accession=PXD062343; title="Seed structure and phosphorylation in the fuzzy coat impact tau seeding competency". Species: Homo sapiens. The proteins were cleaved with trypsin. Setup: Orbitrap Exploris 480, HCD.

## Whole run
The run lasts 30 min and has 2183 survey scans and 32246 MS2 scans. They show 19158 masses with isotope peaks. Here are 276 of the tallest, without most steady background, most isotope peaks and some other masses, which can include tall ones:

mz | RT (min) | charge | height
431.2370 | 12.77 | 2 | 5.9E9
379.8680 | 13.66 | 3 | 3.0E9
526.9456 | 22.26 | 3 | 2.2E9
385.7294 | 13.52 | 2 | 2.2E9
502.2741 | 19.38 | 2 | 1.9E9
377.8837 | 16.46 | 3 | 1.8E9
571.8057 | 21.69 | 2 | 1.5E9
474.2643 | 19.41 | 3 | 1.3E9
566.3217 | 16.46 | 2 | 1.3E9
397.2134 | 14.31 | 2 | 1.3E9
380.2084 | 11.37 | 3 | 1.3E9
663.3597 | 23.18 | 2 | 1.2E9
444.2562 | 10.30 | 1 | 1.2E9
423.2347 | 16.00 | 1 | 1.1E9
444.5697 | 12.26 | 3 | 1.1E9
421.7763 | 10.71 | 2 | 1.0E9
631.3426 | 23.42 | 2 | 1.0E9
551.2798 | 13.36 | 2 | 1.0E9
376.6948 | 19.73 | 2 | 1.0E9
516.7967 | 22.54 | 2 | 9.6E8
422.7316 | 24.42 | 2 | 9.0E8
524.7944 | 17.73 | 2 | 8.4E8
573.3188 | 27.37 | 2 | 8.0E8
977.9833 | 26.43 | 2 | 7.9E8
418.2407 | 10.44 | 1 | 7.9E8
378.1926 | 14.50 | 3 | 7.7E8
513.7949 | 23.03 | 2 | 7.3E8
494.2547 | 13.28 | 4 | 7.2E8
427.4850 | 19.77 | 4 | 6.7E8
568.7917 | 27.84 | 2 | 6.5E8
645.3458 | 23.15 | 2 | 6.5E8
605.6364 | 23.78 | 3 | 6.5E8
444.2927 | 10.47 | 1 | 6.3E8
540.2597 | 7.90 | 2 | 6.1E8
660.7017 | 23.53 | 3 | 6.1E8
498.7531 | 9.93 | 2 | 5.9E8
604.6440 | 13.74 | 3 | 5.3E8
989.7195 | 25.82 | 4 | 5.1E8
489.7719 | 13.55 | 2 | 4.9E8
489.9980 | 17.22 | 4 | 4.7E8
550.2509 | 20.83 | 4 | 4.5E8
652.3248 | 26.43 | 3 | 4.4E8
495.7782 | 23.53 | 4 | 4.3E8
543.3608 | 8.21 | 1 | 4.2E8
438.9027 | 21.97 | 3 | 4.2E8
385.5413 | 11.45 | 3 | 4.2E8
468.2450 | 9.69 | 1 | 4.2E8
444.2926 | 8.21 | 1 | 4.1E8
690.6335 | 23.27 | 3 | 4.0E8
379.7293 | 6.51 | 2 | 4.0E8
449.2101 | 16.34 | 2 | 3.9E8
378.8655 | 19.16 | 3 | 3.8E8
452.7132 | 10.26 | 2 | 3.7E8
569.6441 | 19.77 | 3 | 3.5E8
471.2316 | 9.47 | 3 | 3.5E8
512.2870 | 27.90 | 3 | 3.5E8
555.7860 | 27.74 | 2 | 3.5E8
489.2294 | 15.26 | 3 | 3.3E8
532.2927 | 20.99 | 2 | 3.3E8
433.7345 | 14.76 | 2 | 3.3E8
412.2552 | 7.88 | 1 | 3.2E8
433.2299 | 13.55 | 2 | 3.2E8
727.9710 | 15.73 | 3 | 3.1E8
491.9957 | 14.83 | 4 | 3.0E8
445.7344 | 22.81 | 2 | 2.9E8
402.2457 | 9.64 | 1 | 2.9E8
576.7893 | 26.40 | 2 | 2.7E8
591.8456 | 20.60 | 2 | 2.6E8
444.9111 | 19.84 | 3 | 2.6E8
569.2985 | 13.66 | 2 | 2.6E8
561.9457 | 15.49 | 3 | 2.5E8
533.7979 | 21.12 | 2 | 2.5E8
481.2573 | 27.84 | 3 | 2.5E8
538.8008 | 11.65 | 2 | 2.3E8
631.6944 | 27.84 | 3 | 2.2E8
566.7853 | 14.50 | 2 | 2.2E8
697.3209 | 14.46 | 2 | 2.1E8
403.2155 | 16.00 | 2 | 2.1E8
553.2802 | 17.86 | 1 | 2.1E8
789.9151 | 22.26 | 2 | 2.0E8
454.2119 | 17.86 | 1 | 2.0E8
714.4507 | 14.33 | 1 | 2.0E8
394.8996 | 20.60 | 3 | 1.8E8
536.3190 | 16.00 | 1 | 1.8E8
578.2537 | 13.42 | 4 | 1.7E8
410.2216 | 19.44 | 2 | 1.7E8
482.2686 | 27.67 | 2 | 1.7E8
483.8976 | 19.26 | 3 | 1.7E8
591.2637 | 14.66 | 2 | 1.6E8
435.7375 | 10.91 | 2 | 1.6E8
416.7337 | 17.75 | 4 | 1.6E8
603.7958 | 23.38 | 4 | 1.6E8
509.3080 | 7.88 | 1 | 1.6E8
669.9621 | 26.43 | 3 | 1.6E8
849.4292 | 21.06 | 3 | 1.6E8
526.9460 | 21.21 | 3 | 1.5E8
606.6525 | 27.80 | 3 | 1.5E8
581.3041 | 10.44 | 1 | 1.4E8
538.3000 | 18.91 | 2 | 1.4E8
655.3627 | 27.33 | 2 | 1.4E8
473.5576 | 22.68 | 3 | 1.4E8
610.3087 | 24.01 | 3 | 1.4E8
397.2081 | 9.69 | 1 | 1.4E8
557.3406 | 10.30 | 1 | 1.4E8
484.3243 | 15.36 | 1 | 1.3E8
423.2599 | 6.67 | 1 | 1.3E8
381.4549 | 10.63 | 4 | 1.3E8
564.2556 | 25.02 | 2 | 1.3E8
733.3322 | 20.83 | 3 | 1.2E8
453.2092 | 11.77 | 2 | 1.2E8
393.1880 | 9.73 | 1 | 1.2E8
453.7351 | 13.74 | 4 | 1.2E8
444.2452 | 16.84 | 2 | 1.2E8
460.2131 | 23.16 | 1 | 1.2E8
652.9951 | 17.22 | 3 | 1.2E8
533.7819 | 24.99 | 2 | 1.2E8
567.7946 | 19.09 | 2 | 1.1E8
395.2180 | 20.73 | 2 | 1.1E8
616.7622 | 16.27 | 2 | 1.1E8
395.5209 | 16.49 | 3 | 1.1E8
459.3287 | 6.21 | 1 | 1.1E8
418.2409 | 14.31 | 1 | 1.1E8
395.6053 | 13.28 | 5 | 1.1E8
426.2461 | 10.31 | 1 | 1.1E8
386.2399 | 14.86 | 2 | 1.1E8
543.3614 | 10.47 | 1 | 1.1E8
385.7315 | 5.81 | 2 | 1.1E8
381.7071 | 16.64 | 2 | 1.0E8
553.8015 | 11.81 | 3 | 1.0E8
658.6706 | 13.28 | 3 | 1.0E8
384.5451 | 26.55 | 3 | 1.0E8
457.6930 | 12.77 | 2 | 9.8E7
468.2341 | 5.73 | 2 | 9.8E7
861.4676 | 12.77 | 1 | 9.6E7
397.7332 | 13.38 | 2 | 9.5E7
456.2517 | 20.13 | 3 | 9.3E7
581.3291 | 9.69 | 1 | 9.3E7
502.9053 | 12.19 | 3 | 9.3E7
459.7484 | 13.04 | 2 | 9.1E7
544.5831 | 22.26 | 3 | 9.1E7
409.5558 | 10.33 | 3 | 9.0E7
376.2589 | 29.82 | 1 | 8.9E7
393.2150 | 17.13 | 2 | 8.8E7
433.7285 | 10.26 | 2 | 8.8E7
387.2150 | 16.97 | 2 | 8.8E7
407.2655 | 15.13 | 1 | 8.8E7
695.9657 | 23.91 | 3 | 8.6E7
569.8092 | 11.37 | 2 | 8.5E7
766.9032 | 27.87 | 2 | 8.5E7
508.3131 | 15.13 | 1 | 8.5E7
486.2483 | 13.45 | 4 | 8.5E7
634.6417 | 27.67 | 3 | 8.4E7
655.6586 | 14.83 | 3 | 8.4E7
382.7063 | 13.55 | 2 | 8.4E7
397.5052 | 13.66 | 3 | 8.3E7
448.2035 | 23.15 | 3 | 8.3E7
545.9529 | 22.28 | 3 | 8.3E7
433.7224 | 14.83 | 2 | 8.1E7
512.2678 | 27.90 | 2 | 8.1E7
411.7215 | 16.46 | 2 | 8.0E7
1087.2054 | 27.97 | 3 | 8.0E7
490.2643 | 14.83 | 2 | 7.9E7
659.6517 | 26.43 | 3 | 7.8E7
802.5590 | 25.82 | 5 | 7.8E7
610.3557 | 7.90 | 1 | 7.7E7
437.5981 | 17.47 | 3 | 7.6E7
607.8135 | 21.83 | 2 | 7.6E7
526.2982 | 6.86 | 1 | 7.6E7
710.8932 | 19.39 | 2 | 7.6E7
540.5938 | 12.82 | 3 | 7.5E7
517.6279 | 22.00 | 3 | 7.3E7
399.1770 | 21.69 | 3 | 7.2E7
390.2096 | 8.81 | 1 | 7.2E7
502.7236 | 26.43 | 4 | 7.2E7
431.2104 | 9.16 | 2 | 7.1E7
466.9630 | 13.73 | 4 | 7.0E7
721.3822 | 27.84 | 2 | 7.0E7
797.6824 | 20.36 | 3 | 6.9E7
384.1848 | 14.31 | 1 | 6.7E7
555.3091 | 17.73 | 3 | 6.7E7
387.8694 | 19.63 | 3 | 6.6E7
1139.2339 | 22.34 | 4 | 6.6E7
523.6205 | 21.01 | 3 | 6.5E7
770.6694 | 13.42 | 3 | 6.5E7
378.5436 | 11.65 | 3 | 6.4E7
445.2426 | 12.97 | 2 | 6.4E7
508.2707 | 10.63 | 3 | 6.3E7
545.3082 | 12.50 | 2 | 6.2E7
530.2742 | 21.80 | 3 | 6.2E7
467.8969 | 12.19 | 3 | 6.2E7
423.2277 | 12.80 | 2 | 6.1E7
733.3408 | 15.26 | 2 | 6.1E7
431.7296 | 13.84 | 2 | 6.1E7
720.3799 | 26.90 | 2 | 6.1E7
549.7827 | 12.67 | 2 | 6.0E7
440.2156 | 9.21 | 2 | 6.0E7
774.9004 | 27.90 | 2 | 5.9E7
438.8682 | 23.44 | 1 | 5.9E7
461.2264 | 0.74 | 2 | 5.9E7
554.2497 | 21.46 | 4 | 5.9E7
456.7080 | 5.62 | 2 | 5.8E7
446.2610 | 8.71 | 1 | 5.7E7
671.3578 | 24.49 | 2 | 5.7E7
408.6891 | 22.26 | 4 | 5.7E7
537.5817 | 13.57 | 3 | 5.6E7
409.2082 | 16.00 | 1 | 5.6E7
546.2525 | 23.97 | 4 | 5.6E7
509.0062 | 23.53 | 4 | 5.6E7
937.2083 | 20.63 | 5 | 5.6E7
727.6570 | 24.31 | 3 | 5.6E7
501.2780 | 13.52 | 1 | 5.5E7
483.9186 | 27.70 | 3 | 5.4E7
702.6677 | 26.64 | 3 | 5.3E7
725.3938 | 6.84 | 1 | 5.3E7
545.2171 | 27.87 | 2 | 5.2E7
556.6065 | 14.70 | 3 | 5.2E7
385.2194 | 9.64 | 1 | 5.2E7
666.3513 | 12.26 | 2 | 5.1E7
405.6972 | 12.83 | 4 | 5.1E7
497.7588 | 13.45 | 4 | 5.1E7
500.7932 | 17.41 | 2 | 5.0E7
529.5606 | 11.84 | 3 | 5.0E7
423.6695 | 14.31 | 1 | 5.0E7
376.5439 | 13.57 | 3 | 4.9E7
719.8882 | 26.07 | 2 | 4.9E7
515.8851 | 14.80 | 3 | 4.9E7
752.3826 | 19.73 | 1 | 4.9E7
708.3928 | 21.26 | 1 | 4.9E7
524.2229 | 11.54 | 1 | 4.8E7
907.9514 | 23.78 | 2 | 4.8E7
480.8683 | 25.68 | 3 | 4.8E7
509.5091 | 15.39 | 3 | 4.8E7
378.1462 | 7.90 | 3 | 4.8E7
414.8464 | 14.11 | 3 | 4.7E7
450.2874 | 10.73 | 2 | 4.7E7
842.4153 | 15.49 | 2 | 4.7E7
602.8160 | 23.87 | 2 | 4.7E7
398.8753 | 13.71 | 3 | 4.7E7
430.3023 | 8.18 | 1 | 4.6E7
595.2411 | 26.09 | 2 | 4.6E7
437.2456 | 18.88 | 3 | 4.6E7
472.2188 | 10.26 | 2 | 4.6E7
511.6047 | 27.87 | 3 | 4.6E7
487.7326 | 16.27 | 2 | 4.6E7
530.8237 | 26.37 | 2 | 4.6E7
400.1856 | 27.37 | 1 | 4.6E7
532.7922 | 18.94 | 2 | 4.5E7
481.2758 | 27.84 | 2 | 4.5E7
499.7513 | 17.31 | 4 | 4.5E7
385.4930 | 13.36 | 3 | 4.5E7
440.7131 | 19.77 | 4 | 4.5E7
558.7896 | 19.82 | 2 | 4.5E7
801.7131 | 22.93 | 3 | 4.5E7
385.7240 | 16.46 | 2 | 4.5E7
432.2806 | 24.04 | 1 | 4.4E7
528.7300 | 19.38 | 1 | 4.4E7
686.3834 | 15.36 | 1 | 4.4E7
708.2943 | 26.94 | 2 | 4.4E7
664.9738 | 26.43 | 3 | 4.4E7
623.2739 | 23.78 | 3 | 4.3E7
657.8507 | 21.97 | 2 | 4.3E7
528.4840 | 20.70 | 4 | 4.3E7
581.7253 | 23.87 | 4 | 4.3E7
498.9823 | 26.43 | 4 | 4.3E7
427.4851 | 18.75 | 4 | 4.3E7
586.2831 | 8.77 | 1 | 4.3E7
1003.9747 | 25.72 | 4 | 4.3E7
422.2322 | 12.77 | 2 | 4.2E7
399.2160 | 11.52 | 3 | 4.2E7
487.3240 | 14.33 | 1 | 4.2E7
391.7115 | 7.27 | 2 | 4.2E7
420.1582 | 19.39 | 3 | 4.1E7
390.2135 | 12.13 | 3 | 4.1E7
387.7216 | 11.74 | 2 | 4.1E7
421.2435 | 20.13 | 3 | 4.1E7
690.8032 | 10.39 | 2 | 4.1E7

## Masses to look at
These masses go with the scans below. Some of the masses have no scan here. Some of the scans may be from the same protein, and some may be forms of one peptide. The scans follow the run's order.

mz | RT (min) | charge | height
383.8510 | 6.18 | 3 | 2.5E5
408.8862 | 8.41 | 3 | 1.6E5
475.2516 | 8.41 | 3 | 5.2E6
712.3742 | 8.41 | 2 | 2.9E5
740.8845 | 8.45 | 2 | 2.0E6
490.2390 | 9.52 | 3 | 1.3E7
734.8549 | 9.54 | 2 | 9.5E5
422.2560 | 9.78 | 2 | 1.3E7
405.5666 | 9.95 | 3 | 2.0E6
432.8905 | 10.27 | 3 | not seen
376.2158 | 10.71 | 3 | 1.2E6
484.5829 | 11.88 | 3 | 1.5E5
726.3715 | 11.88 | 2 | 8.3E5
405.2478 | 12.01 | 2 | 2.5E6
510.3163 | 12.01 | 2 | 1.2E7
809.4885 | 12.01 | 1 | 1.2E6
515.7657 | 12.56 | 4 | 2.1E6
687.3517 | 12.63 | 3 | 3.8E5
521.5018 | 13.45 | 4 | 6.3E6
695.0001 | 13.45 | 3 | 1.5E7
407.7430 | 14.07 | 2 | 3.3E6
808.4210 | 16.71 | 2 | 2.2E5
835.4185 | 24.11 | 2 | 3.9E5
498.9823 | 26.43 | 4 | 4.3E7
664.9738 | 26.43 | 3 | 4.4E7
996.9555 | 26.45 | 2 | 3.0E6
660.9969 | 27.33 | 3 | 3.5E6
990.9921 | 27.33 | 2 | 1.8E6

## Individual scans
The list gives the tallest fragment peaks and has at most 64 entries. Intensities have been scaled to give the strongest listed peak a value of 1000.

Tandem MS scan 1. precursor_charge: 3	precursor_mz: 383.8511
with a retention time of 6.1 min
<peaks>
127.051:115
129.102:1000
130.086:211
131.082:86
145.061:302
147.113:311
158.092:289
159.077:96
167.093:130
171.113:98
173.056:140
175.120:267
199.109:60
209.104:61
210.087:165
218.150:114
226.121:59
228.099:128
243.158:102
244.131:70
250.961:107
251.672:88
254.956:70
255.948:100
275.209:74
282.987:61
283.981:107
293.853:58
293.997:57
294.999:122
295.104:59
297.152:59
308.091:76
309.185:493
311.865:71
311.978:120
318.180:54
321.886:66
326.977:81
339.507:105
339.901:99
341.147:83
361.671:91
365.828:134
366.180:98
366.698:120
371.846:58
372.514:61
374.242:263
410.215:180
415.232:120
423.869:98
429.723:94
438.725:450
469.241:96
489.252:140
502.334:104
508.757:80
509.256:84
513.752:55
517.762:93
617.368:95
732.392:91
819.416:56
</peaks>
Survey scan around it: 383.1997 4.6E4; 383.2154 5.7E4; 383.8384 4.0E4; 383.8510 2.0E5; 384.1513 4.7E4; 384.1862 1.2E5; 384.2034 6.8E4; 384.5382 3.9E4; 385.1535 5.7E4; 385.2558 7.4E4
Candidates, best first:
1) DGTGSDDKK(fo)AK - leaning
2) DGTGSDDK(fo)KAK - doubtful
From: Microtubule-associated protein tau (MAPT, P10636)
Annotation (top candidate): y1 147.11; y2 218.15; y3 374.24; y4 502.33; y4^2+ 251.67; y5 617.37; y5^2+ 309.19; y6 732.39; y6^2+ 366.70; y7 819.42; y7^2+ 410.22; y8^2+ 438.73; y9^2+ 489.25; y10^2+ 517.76; b2 173.06; y1-H2O 129.10; y1-NH3 130.09; y4-NH3^2+ 243.16; y8-H2O^2+ 429.72; y10-H2O^2+ 508.76; a2 145.06; int(GT-CO) 131.08; int(GT) 159.08; int(DK) 244.13; y10-H2O^2+ iso1 509.26

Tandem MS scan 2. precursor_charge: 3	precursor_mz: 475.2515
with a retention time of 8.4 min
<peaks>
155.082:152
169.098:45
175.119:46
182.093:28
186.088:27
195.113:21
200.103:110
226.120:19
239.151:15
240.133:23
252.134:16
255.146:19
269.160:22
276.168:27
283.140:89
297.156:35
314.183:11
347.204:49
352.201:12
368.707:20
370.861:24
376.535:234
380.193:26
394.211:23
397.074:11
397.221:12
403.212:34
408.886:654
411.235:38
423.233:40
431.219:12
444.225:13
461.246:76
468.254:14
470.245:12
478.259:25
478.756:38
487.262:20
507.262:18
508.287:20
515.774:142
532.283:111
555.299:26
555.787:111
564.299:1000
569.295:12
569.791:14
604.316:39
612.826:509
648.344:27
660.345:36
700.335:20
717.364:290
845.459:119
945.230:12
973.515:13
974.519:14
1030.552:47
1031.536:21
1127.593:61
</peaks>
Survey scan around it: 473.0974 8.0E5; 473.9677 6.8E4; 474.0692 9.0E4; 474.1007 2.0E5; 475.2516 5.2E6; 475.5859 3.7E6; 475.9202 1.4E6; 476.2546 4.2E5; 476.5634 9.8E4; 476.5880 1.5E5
Candidates, best first:
1) GAAPPGQKGQANATR - confident
From: Microtubule-associated protein tau (MAPT, P10636)
Annotation: y1 175.12; y2 276.17; y3 347.20; y4 461.25; y5 532.28; y6 660.35; y7 717.36; y8 845.46; y8^2+ 423.23; y9 973.52; y9^2+ 487.26; y10^2+ 515.77; y11 1127.59; y11^2+ 564.30; y12^2+ 612.83; y12^3+ 408.89; y13^2+ 648.34; b3 200.10; b4 297.16; b5 394.21; y4-NH3 444.23; y7-NH3 700.34; y9-H2O^2+ 478.26; y10-NH3^2+ 507.26; y11-H2O^2+ 555.30; y11-NH3^2+ 555.79; y12-NH3^2+ 604.32; b3-H2O 182.09; a4 269.16; int(PG) 155.08; int(AP) 169.10; int(GQ) 186.09; int(PP) 195.11; int(AAP) 240.13; int(PPG) 252.13; int(PGQ) 283.14; int(GQK) 314.18; int(PPGQ) 380.19; int(PGQK) 411.24; int(PGQKG) 468.25; int(PPGQK) 508.29; y9 iso1 974.52

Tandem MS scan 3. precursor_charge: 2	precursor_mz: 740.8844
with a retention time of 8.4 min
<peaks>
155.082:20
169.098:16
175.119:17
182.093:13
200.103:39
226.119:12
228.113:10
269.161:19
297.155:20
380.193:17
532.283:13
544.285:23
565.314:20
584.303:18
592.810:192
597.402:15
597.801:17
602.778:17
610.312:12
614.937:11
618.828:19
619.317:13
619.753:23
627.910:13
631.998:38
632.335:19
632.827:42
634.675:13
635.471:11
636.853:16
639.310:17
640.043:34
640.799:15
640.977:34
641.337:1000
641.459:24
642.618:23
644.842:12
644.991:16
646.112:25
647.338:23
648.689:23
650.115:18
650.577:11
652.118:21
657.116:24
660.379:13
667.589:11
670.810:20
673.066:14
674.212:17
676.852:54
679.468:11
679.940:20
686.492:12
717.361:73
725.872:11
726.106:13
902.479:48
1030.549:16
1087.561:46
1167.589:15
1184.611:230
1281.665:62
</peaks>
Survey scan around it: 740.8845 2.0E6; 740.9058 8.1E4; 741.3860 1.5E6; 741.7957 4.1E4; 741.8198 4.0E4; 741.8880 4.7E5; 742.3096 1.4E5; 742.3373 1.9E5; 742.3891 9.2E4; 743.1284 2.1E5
Against scan 2, this peptide measures about 57.02 Da heavier. The peaks in common include scan 2's b3, b4, y1, y5 and y7. Shifted by that mass, divided by the ion's charge: scan 2's y8 to 902.48, y10^2+ to 544.29, y11 to 1184.61, y11^2+ to 592.81, y12^2+ to 641.34.
Candidates, best first:
1) GAAPPGQK(cam)GQANATR - leaning
From: Microtubule-associated protein tau (MAPT, P10636), if the peptide is right
Annotation: y1 175.12; y5 532.28; y7 717.36; y8 902.48; y10 1087.56; y10^2+ 544.29; y11 1184.61; y11^2+ 592.81; y12 1281.67; y12^2+ 641.34; y13^2+ 676.85; b3 200.10; b4 297.16; y11-NH3 1167.59; y11-NH3^2+ 584.30; y12-H2O^2+ 632.34; y12-NH3^2+ 632.83; b3-H2O 182.09; a4 269.16; int(PG) 155.08; int(AP) 169.10; int(PPGQ) 380.19

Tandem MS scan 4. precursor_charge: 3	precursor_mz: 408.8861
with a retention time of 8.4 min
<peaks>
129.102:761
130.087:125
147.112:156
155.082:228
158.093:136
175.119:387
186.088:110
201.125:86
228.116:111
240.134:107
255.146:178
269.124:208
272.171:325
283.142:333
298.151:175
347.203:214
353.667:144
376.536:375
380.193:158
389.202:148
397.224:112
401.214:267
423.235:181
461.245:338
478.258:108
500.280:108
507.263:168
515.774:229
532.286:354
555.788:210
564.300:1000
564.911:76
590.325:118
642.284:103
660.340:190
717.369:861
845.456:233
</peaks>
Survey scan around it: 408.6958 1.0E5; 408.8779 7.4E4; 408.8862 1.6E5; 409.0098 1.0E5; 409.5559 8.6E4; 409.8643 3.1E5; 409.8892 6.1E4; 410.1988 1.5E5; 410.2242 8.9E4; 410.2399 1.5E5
Relative to scan 2, this peptide measures about 199.10 Da lighter. The two peak together, so the shorter may have broken off the longer in the ion source. The peaks in common include that scan's y4, y5, y6, y7, y8, y8^2+, y10^2+ and y11^2+.
Candidates, best first:
1) PPGQKGQANATR - confident
From: Microtubule-associated protein tau (MAPT, P10636)
Annotation: y1 175.12; y3 347.20; y4 461.25; y5 532.29; y6 660.34; y7 717.37; y8 845.46; y8^2+ 423.24; y10^2+ 515.77; y11^2+ 564.30; y11^3+ 376.54; b4 380.19; y1-NH3 158.09; y9-H2O^2+ 478.26; y10-NH3^2+ 507.26; y11-NH3^2+ 555.79; int(PG) 155.08; int(GQ) 186.09; int(PGQ) 283.14

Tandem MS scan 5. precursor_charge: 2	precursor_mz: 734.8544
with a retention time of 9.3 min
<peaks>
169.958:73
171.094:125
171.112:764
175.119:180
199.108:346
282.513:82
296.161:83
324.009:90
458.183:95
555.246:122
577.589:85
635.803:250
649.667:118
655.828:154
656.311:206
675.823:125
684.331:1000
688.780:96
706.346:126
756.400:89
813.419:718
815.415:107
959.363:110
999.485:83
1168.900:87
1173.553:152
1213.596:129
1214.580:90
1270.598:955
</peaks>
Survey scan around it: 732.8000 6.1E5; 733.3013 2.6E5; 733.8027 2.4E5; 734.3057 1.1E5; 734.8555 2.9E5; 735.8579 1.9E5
Candidates, best first:
1) TPPSSGEPPKSGD(cam)R - doubtful
2) TPPSSGEPPK(cam)SGDR - doubtful
From: Microtubule-associated protein tau (MAPT, P10636), if the peptide is right
Annotation (top candidate): y1 175.12; y7 813.42; y9 999.49; y11 1173.55; y12 1270.60; y12^2+ 635.80; y13^2+ 684.33; b2 199.11; b3 296.16; y13-NH3^2+ 675.82; a2 171.11

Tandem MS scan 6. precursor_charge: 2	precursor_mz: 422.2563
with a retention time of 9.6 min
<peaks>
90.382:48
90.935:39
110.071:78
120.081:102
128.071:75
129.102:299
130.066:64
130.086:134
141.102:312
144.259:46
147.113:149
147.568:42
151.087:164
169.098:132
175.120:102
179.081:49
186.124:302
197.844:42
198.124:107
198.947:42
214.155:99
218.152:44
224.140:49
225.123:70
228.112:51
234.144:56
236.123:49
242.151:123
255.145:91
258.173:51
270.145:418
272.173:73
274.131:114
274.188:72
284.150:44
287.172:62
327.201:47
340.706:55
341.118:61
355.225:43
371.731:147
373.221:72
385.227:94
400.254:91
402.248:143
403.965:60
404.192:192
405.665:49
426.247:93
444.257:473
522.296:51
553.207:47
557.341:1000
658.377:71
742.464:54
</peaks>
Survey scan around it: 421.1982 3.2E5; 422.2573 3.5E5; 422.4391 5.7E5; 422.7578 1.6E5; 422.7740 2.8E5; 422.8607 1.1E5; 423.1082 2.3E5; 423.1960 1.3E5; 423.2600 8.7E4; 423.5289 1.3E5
Candidates, best first:
1) TK(cam)IATPR - fairly confident
2) (cam)-TKIATPR - doubtful
From: Microtubule-associated protein tau (MAPT, P10636)
Annotation (top candidate): y1 175.12; y2 272.17; y3 373.22; y4 444.26; y5 557.34; y6 742.46; y6^2+ 371.73; b2 287.17; b3 400.25; y2-NH3 255.15; y4-H2O 426.25; b2-NH3 270.15

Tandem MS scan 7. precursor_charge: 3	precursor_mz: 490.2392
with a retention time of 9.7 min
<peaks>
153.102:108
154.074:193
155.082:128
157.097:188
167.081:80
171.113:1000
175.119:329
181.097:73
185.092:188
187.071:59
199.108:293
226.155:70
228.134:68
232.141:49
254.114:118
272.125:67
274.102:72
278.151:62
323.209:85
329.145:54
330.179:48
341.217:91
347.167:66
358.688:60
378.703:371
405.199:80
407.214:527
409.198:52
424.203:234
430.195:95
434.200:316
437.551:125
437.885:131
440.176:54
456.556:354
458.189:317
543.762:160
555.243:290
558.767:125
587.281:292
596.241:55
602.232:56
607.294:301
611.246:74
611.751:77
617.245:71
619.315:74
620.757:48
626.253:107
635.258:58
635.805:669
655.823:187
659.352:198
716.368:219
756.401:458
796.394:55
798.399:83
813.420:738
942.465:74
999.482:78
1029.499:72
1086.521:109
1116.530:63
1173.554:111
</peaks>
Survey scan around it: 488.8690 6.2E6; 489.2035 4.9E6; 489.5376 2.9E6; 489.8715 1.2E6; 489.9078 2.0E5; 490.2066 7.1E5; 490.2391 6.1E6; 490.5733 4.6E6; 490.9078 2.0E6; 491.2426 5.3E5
Candidates, best first: unassigned

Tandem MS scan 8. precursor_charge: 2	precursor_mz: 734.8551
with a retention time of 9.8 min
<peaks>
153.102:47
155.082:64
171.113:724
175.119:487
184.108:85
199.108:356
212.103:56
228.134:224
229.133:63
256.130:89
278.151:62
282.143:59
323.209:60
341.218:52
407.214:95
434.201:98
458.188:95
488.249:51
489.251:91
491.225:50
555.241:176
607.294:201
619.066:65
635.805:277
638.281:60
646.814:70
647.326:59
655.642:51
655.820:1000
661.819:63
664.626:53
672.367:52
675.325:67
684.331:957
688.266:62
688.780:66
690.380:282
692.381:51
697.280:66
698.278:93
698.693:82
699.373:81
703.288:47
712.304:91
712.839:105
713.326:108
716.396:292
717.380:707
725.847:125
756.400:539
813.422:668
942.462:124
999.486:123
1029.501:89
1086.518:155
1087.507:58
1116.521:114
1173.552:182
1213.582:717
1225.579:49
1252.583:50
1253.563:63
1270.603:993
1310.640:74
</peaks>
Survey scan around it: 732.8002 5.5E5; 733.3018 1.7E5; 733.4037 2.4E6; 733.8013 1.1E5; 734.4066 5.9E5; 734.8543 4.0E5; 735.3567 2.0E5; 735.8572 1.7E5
Candidates, best first:
1) TPPSSGEPPK(cam)SGDR - tentative
2) TPPSSGEPPKSGD(cam)R - doubtful
From: Microtubule-associated protein tau (MAPT, P10636), if the peptide is right
Annotation (top candidate): y1 175.12; y4 434.20; y7 813.42; y7^2+ 407.21; y8 942.46; y9 999.49; y10 1086.52; y11 1173.55; y12 1270.60; y12^2+ 635.81; y13^2+ 684.33; b2 199.11; y12-H2O 1252.58; y13-H2O^2+ 675.33; b3-H2O 278.15; b7-H2O 638.28; a2 171.11; precursor-H2O^2+ 725.85; int(PPS) 282.14; int(PSSGE) 458.19; int(PPSSGE) 555.24

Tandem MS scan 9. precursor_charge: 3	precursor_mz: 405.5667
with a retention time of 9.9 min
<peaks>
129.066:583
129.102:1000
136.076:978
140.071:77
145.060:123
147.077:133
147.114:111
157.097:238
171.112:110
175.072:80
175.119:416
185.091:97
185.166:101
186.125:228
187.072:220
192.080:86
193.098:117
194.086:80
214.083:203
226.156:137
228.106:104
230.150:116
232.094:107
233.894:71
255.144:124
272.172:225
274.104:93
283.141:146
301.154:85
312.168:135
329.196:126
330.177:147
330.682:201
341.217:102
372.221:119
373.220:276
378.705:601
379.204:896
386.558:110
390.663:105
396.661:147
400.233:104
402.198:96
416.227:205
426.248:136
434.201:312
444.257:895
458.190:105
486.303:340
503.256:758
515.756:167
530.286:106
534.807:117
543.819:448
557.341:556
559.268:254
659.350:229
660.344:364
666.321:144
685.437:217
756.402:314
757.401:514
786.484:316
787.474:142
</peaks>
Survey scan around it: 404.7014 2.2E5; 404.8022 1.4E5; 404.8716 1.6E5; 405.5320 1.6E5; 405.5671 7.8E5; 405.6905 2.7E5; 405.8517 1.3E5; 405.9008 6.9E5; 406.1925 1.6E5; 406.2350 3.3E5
Compared with scan 6, this peptide measures about 371.18 Da heavier. The peaks in common include that scan's y1, y2, y3, y4 and y5.
Candidates, best first:
1) GADGKTKIATPR - confident
From: Microtubule-associated protein tau (MAPT, P10636)
Annotation: y1 175.12; y2 272.17; y3 373.22; y4 444.26; y5 557.34; y6 685.44; y7 786.48; y9^2+ 486.30; y10^2+ 543.82; y11^3+ 386.56; b2 129.07; y2-NH3 255.14; y4-H2O 426.25; int(DGK) 301.15; int(DGKT) 402.20

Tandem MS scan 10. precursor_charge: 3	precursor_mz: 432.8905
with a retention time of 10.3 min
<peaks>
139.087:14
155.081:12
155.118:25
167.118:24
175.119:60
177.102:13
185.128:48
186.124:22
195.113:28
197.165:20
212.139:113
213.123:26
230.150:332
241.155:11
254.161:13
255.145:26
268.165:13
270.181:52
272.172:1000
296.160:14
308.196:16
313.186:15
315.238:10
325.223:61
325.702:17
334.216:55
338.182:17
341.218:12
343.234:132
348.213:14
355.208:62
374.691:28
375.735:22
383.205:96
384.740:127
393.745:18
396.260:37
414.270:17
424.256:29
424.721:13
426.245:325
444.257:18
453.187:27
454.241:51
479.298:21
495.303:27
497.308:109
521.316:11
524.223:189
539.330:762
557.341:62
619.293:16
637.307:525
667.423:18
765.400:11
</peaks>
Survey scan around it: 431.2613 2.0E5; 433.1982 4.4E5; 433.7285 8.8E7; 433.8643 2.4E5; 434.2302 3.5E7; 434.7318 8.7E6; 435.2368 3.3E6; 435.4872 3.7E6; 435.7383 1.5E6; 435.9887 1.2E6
Candidates, best first:
1) GADGKTKIAT(ph)PR at M+2 - confident
From: Microtubule-associated protein tau (MAPT, P10636)
Annotation: y1 175.12; y2 272.17; y3 453.19; y4 524.22; y5 637.31; y6 765.40; y6^2+ 383.21; y2-H2O 254.16; y2-NH3 255.15; y3-H3PO4 355.21; y4-H3PO4 426.25; y5-H3PO4 539.33; y5-H2O 619.29; y6-H3PO4 667.42; y6-H3PO4^2+ 334.22; y6-NH3^2+ 374.69; y7-H3PO4^2+ 384.74; y7-H2O^2+ 424.72; int(IA) 185.13; int(GK) 186.12; int(KT-H2O) 212.14; int(KT) 230.15; int(TKI-H2O) 325.22; int(TKI) 343.23; int(TKIA) 414.27

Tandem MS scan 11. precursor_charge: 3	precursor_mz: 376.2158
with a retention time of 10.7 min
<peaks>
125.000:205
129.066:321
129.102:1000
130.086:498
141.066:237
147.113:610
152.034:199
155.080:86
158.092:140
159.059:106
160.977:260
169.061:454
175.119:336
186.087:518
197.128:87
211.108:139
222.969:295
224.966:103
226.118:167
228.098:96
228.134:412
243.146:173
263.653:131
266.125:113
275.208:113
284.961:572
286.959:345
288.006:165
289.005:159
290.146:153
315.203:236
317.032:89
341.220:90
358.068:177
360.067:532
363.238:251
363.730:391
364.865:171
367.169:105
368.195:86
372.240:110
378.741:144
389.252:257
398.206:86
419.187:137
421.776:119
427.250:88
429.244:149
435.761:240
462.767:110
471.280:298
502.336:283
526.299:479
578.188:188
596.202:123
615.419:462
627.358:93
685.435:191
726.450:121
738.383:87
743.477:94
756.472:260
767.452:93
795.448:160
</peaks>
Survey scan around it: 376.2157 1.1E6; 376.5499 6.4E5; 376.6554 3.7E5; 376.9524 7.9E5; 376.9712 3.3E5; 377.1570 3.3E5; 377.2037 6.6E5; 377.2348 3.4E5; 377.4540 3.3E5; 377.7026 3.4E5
Candidates, best first:
1) GQANATRIPAK - confident
From: Microtubule-associated protein tau (MAPT, P10636)
Annotation: y1 147.11; y3 315.20; y6 685.44; y7 756.47; y7^2+ 378.74; y8^2+ 435.76; y9^2+ 471.28; b2 186.09; y1-H2O 129.10; y1-NH3 130.09; y8-NH3^2+ 427.25; y9-NH3^2+ 462.77; y10-H2O^2+ 526.30; b2-NH3 169.06; b8-NH3^2+ 398.21; a2 158.09

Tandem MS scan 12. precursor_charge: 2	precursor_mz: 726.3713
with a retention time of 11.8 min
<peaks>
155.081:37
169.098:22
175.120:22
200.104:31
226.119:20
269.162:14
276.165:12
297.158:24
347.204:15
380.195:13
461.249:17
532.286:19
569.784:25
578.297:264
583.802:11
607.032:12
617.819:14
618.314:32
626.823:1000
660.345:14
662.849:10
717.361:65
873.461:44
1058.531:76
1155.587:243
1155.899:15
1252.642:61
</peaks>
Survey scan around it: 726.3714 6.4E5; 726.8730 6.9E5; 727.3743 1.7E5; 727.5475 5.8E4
Relative to scan 2, the neutral mass is about 28.00 Da heavier. Recurring here: scan 2's b4, y1, y2, y3, y4, y5, y6 and y7. Shifted by that mass, divided by the ion's charge: that scan's y8 to 873.46, y11 to 1155.59, y11^2+ to 578.30, y12^2+ to 626.82.
Candidates, best first:
1) GAAPPGQK(fo)GQANATR - fairly confident
From: Microtubule-associated protein tau (MAPT, P10636)
Annotation: y1 175.12; y2 276.17; y3 347.20; y4 461.25; y5 532.29; y6 660.35; y7 717.36; y8 873.46; y10 1058.53; y11 1155.59; y11^2+ 578.30; y12 1252.64; y12^2+ 626.82; b3 200.10; b4 297.16; y11-NH3^2+ 569.78; y12-H2O^2+ 617.82; y12-NH3^2+ 618.31; a4 269.16; int(PG) 155.08; int(AP) 169.10; int(PPGQ) 380.20

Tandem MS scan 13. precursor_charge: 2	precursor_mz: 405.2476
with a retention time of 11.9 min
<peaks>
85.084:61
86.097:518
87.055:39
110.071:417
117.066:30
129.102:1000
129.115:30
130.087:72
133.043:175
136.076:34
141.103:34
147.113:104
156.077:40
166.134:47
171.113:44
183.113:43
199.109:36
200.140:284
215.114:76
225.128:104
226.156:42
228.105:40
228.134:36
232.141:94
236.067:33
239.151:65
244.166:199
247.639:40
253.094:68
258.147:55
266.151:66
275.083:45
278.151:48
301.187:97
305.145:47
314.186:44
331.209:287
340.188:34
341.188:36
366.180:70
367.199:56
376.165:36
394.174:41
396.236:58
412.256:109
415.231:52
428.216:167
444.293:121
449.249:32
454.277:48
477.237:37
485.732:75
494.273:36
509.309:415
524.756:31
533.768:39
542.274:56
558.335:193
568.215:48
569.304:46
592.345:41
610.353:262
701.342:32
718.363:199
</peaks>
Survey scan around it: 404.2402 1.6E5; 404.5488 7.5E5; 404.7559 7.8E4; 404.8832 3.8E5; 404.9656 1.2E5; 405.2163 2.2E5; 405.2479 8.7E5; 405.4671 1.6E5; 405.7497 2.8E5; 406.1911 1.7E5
Candidates, best first:
1) AKTPPAPK - confident
From: Microtubule-associated protein tau (MAPT, P10636)
Annotation: y1 147.11; y2 244.17; y4 412.26; y5 509.31; y6 610.35; b2 200.14; b3 301.19; y1-H2O 129.10; y1-NH3 130.09; y2-H2O 226.16; y6-H2O 592.35; b2-NH3 183.11; int(PPA) 266.15; int(TPPA) 367.20

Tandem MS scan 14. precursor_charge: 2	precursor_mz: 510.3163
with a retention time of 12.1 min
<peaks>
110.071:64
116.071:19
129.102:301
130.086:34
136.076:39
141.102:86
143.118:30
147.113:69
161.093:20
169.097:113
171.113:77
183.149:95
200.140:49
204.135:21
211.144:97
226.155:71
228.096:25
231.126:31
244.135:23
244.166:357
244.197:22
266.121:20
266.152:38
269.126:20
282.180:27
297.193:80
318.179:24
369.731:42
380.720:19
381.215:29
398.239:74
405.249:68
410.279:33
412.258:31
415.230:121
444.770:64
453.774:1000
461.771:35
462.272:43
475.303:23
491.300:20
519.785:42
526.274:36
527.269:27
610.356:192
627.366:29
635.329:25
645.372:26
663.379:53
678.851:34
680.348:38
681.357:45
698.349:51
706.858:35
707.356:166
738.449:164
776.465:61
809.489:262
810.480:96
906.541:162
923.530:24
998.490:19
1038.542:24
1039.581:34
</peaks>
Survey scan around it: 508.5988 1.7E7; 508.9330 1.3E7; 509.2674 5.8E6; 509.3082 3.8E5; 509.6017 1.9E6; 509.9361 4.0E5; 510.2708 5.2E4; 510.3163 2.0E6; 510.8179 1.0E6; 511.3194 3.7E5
Against scan 13, the neutral mass is about 210.14 Da heavier. The two peak together, so the shorter may have broken off the longer in the ion source. Shared peaks include scan 13's y1, y2, y4 and y6. Moved by the same mass: that scan's b2 to 410.28 (b4 here).
Candidates, best first:
1) IPAKTPPAPK - confident
From: Microtubule-associated protein tau (MAPT, P10636)
Annotation: y1 147.11; y2 244.17; y4 412.26; y6 610.36; y7 738.45; y7^2+ 369.73; y8 809.49; y8^2+ 405.25; y9 906.54; y9^2+ 453.77; b2 211.14; b3 282.18; b4 410.28; b8 776.47; y1-H2O 129.10; y1-NH3 130.09; y2-H2O 226.16; y3-H2O 297.19; y9-H2O^2+ 444.77; a2 183.15; int(PA-CO) 141.10; int(PA) 169.10; int(AK) 200.14; int(PPA) 266.15; int(PAKT) 398.24

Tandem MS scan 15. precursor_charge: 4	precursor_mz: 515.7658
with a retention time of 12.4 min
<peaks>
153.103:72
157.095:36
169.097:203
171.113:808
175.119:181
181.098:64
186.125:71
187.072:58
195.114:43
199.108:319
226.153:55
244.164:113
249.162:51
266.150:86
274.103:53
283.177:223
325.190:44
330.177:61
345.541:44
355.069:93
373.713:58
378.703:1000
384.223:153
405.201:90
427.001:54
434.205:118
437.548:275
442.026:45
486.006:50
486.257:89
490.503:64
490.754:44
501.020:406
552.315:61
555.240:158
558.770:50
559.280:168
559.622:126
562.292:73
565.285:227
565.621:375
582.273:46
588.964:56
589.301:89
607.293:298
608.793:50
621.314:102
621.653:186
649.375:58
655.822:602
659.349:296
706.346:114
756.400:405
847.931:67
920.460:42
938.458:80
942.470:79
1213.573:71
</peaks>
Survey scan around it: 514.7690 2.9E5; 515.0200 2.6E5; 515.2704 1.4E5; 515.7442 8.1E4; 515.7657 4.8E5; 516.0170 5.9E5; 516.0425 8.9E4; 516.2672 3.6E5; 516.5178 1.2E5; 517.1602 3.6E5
Candidates, best first:
1) TPPAPK(cam)TPPSSGEPPKSGDR - leaning
From: Microtubule-associated protein tau (MAPT, P10636), if the peptide is right
Annotation: y1 175.12; y4 434.21; y5 562.29; y6 659.35; y6^2+ 330.18; y7 756.40; y7^2+ 378.70; y9 942.47; y11^2+ 558.77; y12 1213.57; y12^2+ 607.29; y12^3+ 405.20; y13^2+ 655.82; y13^3+ 437.55; y14^2+ 706.35; y16^3+ 565.29; y17^3+ 588.96; y18^3+ 621.31; y19^4+ 490.50; b2 199.11; b6 649.38; b6^2+ 325.19; b2-H2O 181.10; a2 171.11; int(PA) 169.10; int(GE) 187.07; int(PP) 195.11; int(PK) 226.15; int(PPA) 266.15; int(SGE) 274.10; int(PK(cam)) 283.18; int(PK(cam)T) 384.22; int(PAPK(cam)T) 552.32; int(PPSSGE) 555.24; y19^4+ iso1 490.75; y16^3+ iso1 565.62; y17^3+ iso1 589.30; y18^3+ iso1 621.65

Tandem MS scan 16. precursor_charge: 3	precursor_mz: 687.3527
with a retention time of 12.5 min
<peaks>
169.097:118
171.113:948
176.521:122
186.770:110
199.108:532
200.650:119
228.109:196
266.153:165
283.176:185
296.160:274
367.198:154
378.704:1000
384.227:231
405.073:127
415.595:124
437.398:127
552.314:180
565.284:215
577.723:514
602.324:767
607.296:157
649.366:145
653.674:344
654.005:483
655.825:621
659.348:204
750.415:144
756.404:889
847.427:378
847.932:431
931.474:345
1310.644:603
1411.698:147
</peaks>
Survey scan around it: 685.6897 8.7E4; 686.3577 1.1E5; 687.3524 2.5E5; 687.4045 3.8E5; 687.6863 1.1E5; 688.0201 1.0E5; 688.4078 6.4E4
Candidates, best first:
1) TPPAPK(cam)TPPSSGEPPKSGDR - tentative
From: Microtubule-associated protein tau (MAPT, P10636), if the peptide is right
Annotation: y6 659.35; y7 756.40; y7^2+ 378.70; y12^2+ 607.30; y13 1310.64; y13^2+ 655.83; y16^2+ 847.43; y18^2+ 931.47; y19^3+ 653.67; b2 199.11; b3 296.16; b4 367.20; b6 649.37; b7 750.42; a2 171.11; int(PA) 169.10; int(PK(cam)) 283.18; int(PK(cam)T) 384.23; int(PAPK(cam)T) 552.31; y19^3+ iso1 654.01; y16^2+ iso1 847.93

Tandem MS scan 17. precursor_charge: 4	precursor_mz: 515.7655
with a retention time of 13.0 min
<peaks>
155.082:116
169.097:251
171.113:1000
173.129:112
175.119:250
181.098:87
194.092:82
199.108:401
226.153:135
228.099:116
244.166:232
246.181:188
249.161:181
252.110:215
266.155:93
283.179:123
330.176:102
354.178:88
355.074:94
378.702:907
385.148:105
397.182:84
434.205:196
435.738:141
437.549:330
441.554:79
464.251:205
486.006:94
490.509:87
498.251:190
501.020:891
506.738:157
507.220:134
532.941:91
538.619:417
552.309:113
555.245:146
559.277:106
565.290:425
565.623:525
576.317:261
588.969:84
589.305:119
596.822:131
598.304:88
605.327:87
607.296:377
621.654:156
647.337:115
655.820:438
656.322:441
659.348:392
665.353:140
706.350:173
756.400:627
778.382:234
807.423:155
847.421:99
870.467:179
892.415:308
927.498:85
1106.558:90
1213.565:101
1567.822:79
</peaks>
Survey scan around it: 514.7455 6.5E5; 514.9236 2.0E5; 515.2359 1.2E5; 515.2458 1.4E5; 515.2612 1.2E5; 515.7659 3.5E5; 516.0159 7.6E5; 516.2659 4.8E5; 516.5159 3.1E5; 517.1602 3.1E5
Candidates, best first:
1) TPPAPK(cam)TPPSSGEPPKSGDR - fairly confident
From: Microtubule-associated protein tau (MAPT, P10636)
Annotation: y1 175.12; y4 434.21; y6 659.35; y6^2+ 330.18; y7 756.40; y7^2+ 378.70; y12 1213.57; y12^2+ 607.30; y13^2+ 655.82; y13^3+ 437.55; y14^2+ 706.35; y15^3+ 532.94; y16^2+ 847.42; y16^3+ 565.29; y17^3+ 588.97; b2 199.11; b5 464.25; y10-NH3^2+ 506.74; b2-H2O 181.10; b9-NH3 927.50; a2 171.11; int(PA) 169.10; int(PK) 226.15; int(PK(cam)) 283.18; int(PPSSGE) 555.25; y16^3+ iso1 565.62; y17^3+ iso1 589.31; y13^2+ iso1 656.32

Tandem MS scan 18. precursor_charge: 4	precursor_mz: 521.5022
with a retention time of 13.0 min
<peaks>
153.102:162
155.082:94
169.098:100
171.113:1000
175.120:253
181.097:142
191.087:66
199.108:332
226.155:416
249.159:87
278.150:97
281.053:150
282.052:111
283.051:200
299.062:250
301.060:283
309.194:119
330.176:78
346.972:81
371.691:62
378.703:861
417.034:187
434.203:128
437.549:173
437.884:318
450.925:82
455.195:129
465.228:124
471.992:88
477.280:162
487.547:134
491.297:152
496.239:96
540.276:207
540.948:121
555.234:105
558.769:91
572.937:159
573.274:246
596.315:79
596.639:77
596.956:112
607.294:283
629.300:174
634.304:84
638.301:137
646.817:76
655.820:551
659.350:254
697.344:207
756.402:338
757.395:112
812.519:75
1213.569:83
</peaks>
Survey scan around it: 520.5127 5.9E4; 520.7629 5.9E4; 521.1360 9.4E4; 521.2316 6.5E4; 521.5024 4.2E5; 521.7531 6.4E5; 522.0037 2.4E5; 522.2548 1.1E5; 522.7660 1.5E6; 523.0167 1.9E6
Relative to scan 17, this peptide measures about 22.95 Da heavier. Recurring here: that scan's y6, y6^2+, y7, y7^2+, y12, y12^2+, y13^2+ and y13^3+. Shifted by that mass, divided by the ion's charge: that scan's y16^3+ to 572.94.
Candidates, best first:
1) TPPAPKT(ph)PPSSGEPPKSGDR - fairly confident
2) T(ph)PPAPKTPPSSGEPPKSGDR - doubtful
From: Microtubule-associated protein tau (MAPT, P10636)
Annotation (top candidate): y1 175.12; y4 434.20; y6 659.35; y6^2+ 330.18; y7 756.40; y7^2+ 378.70; y11^2+ 558.77; y12 1213.57; y12^2+ 607.29; y13^2+ 655.82; y13^3+ 437.55; y16^3+ 572.94; y19^4+ 496.24; b2 199.11; y13-H2O^2+ 646.82; y14-H3PO4^2+ 697.34; b2-H2O 181.10; b3-H2O 278.15; a2 171.11; int(PA) 169.10; int(PK) 226.16; int(PPAPK) 491.30; y16^3+ iso1 573.27

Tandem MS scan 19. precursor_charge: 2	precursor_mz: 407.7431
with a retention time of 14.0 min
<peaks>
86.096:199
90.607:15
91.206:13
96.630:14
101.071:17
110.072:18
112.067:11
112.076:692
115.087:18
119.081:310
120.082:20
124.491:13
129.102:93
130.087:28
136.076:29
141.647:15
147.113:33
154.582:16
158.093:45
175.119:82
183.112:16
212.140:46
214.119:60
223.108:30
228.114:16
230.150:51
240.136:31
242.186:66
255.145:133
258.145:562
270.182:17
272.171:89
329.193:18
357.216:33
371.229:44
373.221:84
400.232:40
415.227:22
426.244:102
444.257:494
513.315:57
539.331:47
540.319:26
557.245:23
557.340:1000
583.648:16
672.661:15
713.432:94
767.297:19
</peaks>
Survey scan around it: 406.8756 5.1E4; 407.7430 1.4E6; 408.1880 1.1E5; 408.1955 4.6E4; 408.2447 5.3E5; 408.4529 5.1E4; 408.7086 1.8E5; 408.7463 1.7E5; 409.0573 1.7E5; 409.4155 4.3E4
Relative to scan 6, this peptide measures about 29.03 Da lighter. Shared peaks include scan 6's y1, y2, y3, y4 and y5. Shifted by that mass, divided by the ion's charge: scan 6's b2 to 258.15, b3 to 371.23, y6 to 713.43, y6^2+ to 357.22.
Candidates, best first:
1) TK(fo)IATPR - fairly confident
From: Microtubule-associated protein tau (MAPT, P10636)
Annotation: y1 175.12; y2 272.17; y3 373.22; y4 444.26; y5 557.34; y6 713.43; y6^2+ 357.22; b2 258.15; b3 371.23; y1-NH3 158.09; y2-NH3 255.15; y4-H2O 426.24; y4-NH3^2+ 214.12; y5-H2O 539.33; y5-NH3 540.32; b2-H2O 240.14; a2 230.15; int(K(fo)I-CO) 242.19; int(K(fo)I) 270.18; L/I immonium 86.10

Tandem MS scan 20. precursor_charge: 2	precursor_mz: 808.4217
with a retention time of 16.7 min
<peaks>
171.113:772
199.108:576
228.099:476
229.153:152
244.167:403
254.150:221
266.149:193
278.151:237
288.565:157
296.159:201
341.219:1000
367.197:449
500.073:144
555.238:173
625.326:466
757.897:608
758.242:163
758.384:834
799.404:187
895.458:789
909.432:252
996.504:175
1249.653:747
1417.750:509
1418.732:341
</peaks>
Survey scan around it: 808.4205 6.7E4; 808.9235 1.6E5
Candidates, best first:
1) TPPAPK(fo)TPPSSGEPPK - fairly confident
From: Microtubule-associated protein tau (MAPT, P10636)
Annotation: y2 244.17; y3 341.22; y9 895.46; y10 996.50; y12 1249.65; y12^2+ 625.33; y14 1417.75; y15^2+ 757.90; b2 199.11; b3 296.16; b4 367.20; b3-H2O 278.15; a2 171.11; int(PK(fo)) 254.15; int(PPA) 266.15; int(PPSSGE) 555.24

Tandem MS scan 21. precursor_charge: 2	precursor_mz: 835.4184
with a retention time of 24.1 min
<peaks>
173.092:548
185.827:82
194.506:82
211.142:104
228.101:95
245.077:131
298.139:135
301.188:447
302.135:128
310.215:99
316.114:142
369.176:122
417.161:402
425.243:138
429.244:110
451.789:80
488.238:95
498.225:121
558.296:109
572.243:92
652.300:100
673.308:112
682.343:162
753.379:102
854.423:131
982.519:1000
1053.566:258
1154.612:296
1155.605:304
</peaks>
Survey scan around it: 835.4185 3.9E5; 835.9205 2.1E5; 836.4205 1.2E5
Candidates, best first:
1) TAEDVTAPLVDEGAPGK - confident
From: Microtubule-associated protein tau (MAPT, P10636)
Annotation: y3 301.19; y5 429.24; y6 558.30; y7 673.31; y10 982.52; y11 1053.57; y12 1154.61; b2 173.09; b3 302.14; b4 417.16; b5-H2O 498.23; int(PL) 211.14; int(ED) 245.08; int(PLV) 310.22; int(AED) 316.11; int(PLVD) 425.24

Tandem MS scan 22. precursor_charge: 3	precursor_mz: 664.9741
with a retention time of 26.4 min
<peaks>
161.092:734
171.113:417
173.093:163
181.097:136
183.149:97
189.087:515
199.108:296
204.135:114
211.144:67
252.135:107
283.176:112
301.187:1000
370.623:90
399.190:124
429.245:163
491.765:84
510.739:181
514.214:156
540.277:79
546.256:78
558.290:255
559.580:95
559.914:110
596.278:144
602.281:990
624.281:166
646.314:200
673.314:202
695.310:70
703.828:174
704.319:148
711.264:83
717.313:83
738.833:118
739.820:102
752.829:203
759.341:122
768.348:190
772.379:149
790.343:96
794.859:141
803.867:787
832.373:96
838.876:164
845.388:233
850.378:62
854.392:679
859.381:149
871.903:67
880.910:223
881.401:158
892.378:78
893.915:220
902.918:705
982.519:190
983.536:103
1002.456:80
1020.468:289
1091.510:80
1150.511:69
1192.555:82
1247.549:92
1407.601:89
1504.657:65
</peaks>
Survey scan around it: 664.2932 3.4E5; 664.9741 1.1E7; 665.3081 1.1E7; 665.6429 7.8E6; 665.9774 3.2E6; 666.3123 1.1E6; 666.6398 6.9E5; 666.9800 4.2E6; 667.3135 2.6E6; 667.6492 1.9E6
Against scan 21, the neutral mass is about 323.08 Da heavier. Shared peaks include scan 21's y3, y5 and y6.
Candidates, best first:
1) STPTAEDVTAPLVDEGAPGK and a calcium ion in place of two protons (+37.947 Da), position not fixed by the fragments - fairly confident
From: Microtubule-associated protein tau (MAPT, P10636)
Annotation: y2 204.14; y3 301.19; y5 429.25; y6 558.29; y7 711.26; y10 1020.47; y10^2+ 510.74; y11 1091.51; y11^2+ 546.26; y12 1192.56; y13^2+ 646.31; y14^2+ 703.83; y15^2+ 768.35; y16^2+ 803.87; y17^2+ 854.39; y18^2+ 902.92; y18^3+ 602.28; b2 189.09; y3-H2O 283.18; y6-H2O 540.28; y10-H2O 1002.46; y14-NH3^2+ 695.31; y15-H2O^2+ 759.34; y16-H2O^2+ 794.86; y17-H2O^2+ 845.39; y18-H2O^2+ 893.92; a2 161.09; int(TP-CO) 171.11; int(TA) 173.09; int(TP-H2O) 181.10; int(PL-CO) 183.15; int(TP) 199.11; int(PL) 211.14; int(PTAE) 399.19; int(PTAED) 514.21

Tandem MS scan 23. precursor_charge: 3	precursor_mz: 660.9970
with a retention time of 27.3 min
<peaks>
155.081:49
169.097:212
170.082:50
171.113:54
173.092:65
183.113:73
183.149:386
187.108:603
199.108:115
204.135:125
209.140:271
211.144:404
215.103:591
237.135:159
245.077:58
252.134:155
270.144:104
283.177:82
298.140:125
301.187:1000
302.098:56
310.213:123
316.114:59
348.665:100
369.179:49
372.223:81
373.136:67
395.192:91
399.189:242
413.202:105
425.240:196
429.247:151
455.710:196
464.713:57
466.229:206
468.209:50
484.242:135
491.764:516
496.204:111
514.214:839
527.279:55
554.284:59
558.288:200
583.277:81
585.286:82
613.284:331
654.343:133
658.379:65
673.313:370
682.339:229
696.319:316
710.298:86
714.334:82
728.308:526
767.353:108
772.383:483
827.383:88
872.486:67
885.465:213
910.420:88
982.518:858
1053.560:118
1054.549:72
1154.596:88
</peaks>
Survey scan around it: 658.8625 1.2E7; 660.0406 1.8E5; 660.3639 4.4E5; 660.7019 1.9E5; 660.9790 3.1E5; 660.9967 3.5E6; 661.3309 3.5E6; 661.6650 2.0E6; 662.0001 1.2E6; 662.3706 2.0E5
Against scan 22, this peptide measures about 11.93 Da lighter. Shared peaks include scan 22's y2, y3, y5 and y6.
Candidates, best first:
1) (+26)-STPTAEDVTAPLVDEGAPGK - fairly confident
From: Microtubule-associated protein tau (MAPT, P10636)
Annotation: y2 204.14; y3 301.19; y4 372.22; y5 429.25; y6 558.29; y7 673.31; y8 772.38; y9 885.47; y10 982.52; y10^2+ 491.76; y11 1053.56; y11^2+ 527.28; y12 1154.60; b2 215.10; b4 413.20; b5 484.24; b6 613.28; b7 728.31; b8 827.38; y3-H2O 283.18; b4-H2O 395.19; b5-H2O 466.23; b7-H2O 710.30; b9-H2O 910.42; a2 187.11; a6 585.29; int(PG) 155.08; int(AP) 169.10; int(TP-CO) 171.11; int(TA) 173.09; int(PL-CO) 183.15; int(TP) 199.11; int(PL) 211.14; int(ED) 245.08; int(PTA-H2O) 252.13; int(PTA) 270.14; int(DEG) 302.10; int(PLV) 310.21; int(AED) 316.11; int(DEGA) 373.14; int(PTAE) 399.19; int(PLVD) 425.24; int(PTAED) 514.21; int(PLVDE) 554.28

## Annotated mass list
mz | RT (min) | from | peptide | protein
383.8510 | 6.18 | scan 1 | DGTGSDDKK(fo)AK (site uncertain) | MAPT
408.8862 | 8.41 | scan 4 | PPGQKGQANATR | MAPT
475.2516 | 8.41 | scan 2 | GAAPPGQKGQANATR | MAPT
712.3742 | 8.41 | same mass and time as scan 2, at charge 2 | GAAPPGQKGQANATR | MAPT
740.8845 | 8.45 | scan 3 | GAAPPGQK(cam)GQANATR (uncertain) | MAPT, if the peptide is right
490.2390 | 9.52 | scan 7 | unknown | -
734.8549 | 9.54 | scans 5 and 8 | TPPSSGEPPK(cam)SGDR (only a guess) | MAPT, if the peptide is right
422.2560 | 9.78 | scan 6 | TK(cam)IATPR (site uncertain) | MAPT
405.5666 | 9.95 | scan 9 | GADGKTKIATPR | MAPT
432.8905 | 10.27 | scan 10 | GADGKTKIAT(ph)PR at M+2 | MAPT
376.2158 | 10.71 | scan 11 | GQANATRIPAK | MAPT
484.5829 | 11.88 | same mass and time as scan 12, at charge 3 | GAAPPGQK(fo)GQANATR | MAPT
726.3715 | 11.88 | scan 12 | GAAPPGQK(fo)GQANATR | MAPT
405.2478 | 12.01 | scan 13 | AKTPPAPK | MAPT
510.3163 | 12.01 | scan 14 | IPAKTPPAPK | MAPT
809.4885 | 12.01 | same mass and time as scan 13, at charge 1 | AKTPPAPK | MAPT
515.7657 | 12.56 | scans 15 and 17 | TPPAPK(cam)TPPSSGEPPKSGDR | MAPT
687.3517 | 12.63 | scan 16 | TPPAPK(cam)TPPSSGEPPKSGDR (only a guess) | MAPT, if the peptide is right
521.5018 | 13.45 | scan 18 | TPPAPKT(ph)PPSSGEPPKSGDR (site uncertain) | MAPT
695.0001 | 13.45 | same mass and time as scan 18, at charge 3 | TPPAPKT(ph)PPSSGEPPKSGDR (site uncertain) | MAPT
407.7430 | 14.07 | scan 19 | TK(fo)IATPR | MAPT
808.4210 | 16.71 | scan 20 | TPPAPK(fo)TPPSSGEPPK | MAPT
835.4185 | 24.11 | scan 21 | TAEDVTAPLVDEGAPGK | MAPT
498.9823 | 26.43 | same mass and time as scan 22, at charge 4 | STPTAEDVTAPLVDEGAPGK and a calcium ion in place of two protons (+37.947 Da), position not fixed by the fragments | MAPT
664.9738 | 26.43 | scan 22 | STPTAEDVTAPLVDEGAPGK with a calcium ion in place of two protons (+37.947 Da) (unlocalised) | MAPT
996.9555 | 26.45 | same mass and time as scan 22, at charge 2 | STPTAEDVTAPLVDEGAPGK with a calcium ion in place of two protons (+37.947 Da) (unlocalised) | MAPT
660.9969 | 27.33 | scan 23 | (+26)-STPTAEDVTAPLVDEGAPGK | MAPT
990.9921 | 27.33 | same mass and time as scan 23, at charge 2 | (+26)-STPTAEDVTAPLVDEGAPGK | MAPT

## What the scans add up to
- Scans 1, 2, 4, 6, 9, 10, 11, 12, 13, 14, 17, 18, 19, 20, 21, 22 and 23: 12 peptides of Microtubule-associated protein tau (MAPT, P10636). These scans cover residues 68-87, 384-394 and 461-511 of its 758 residues. Scans 3, 5, 8, 15 and 16 may belong here too.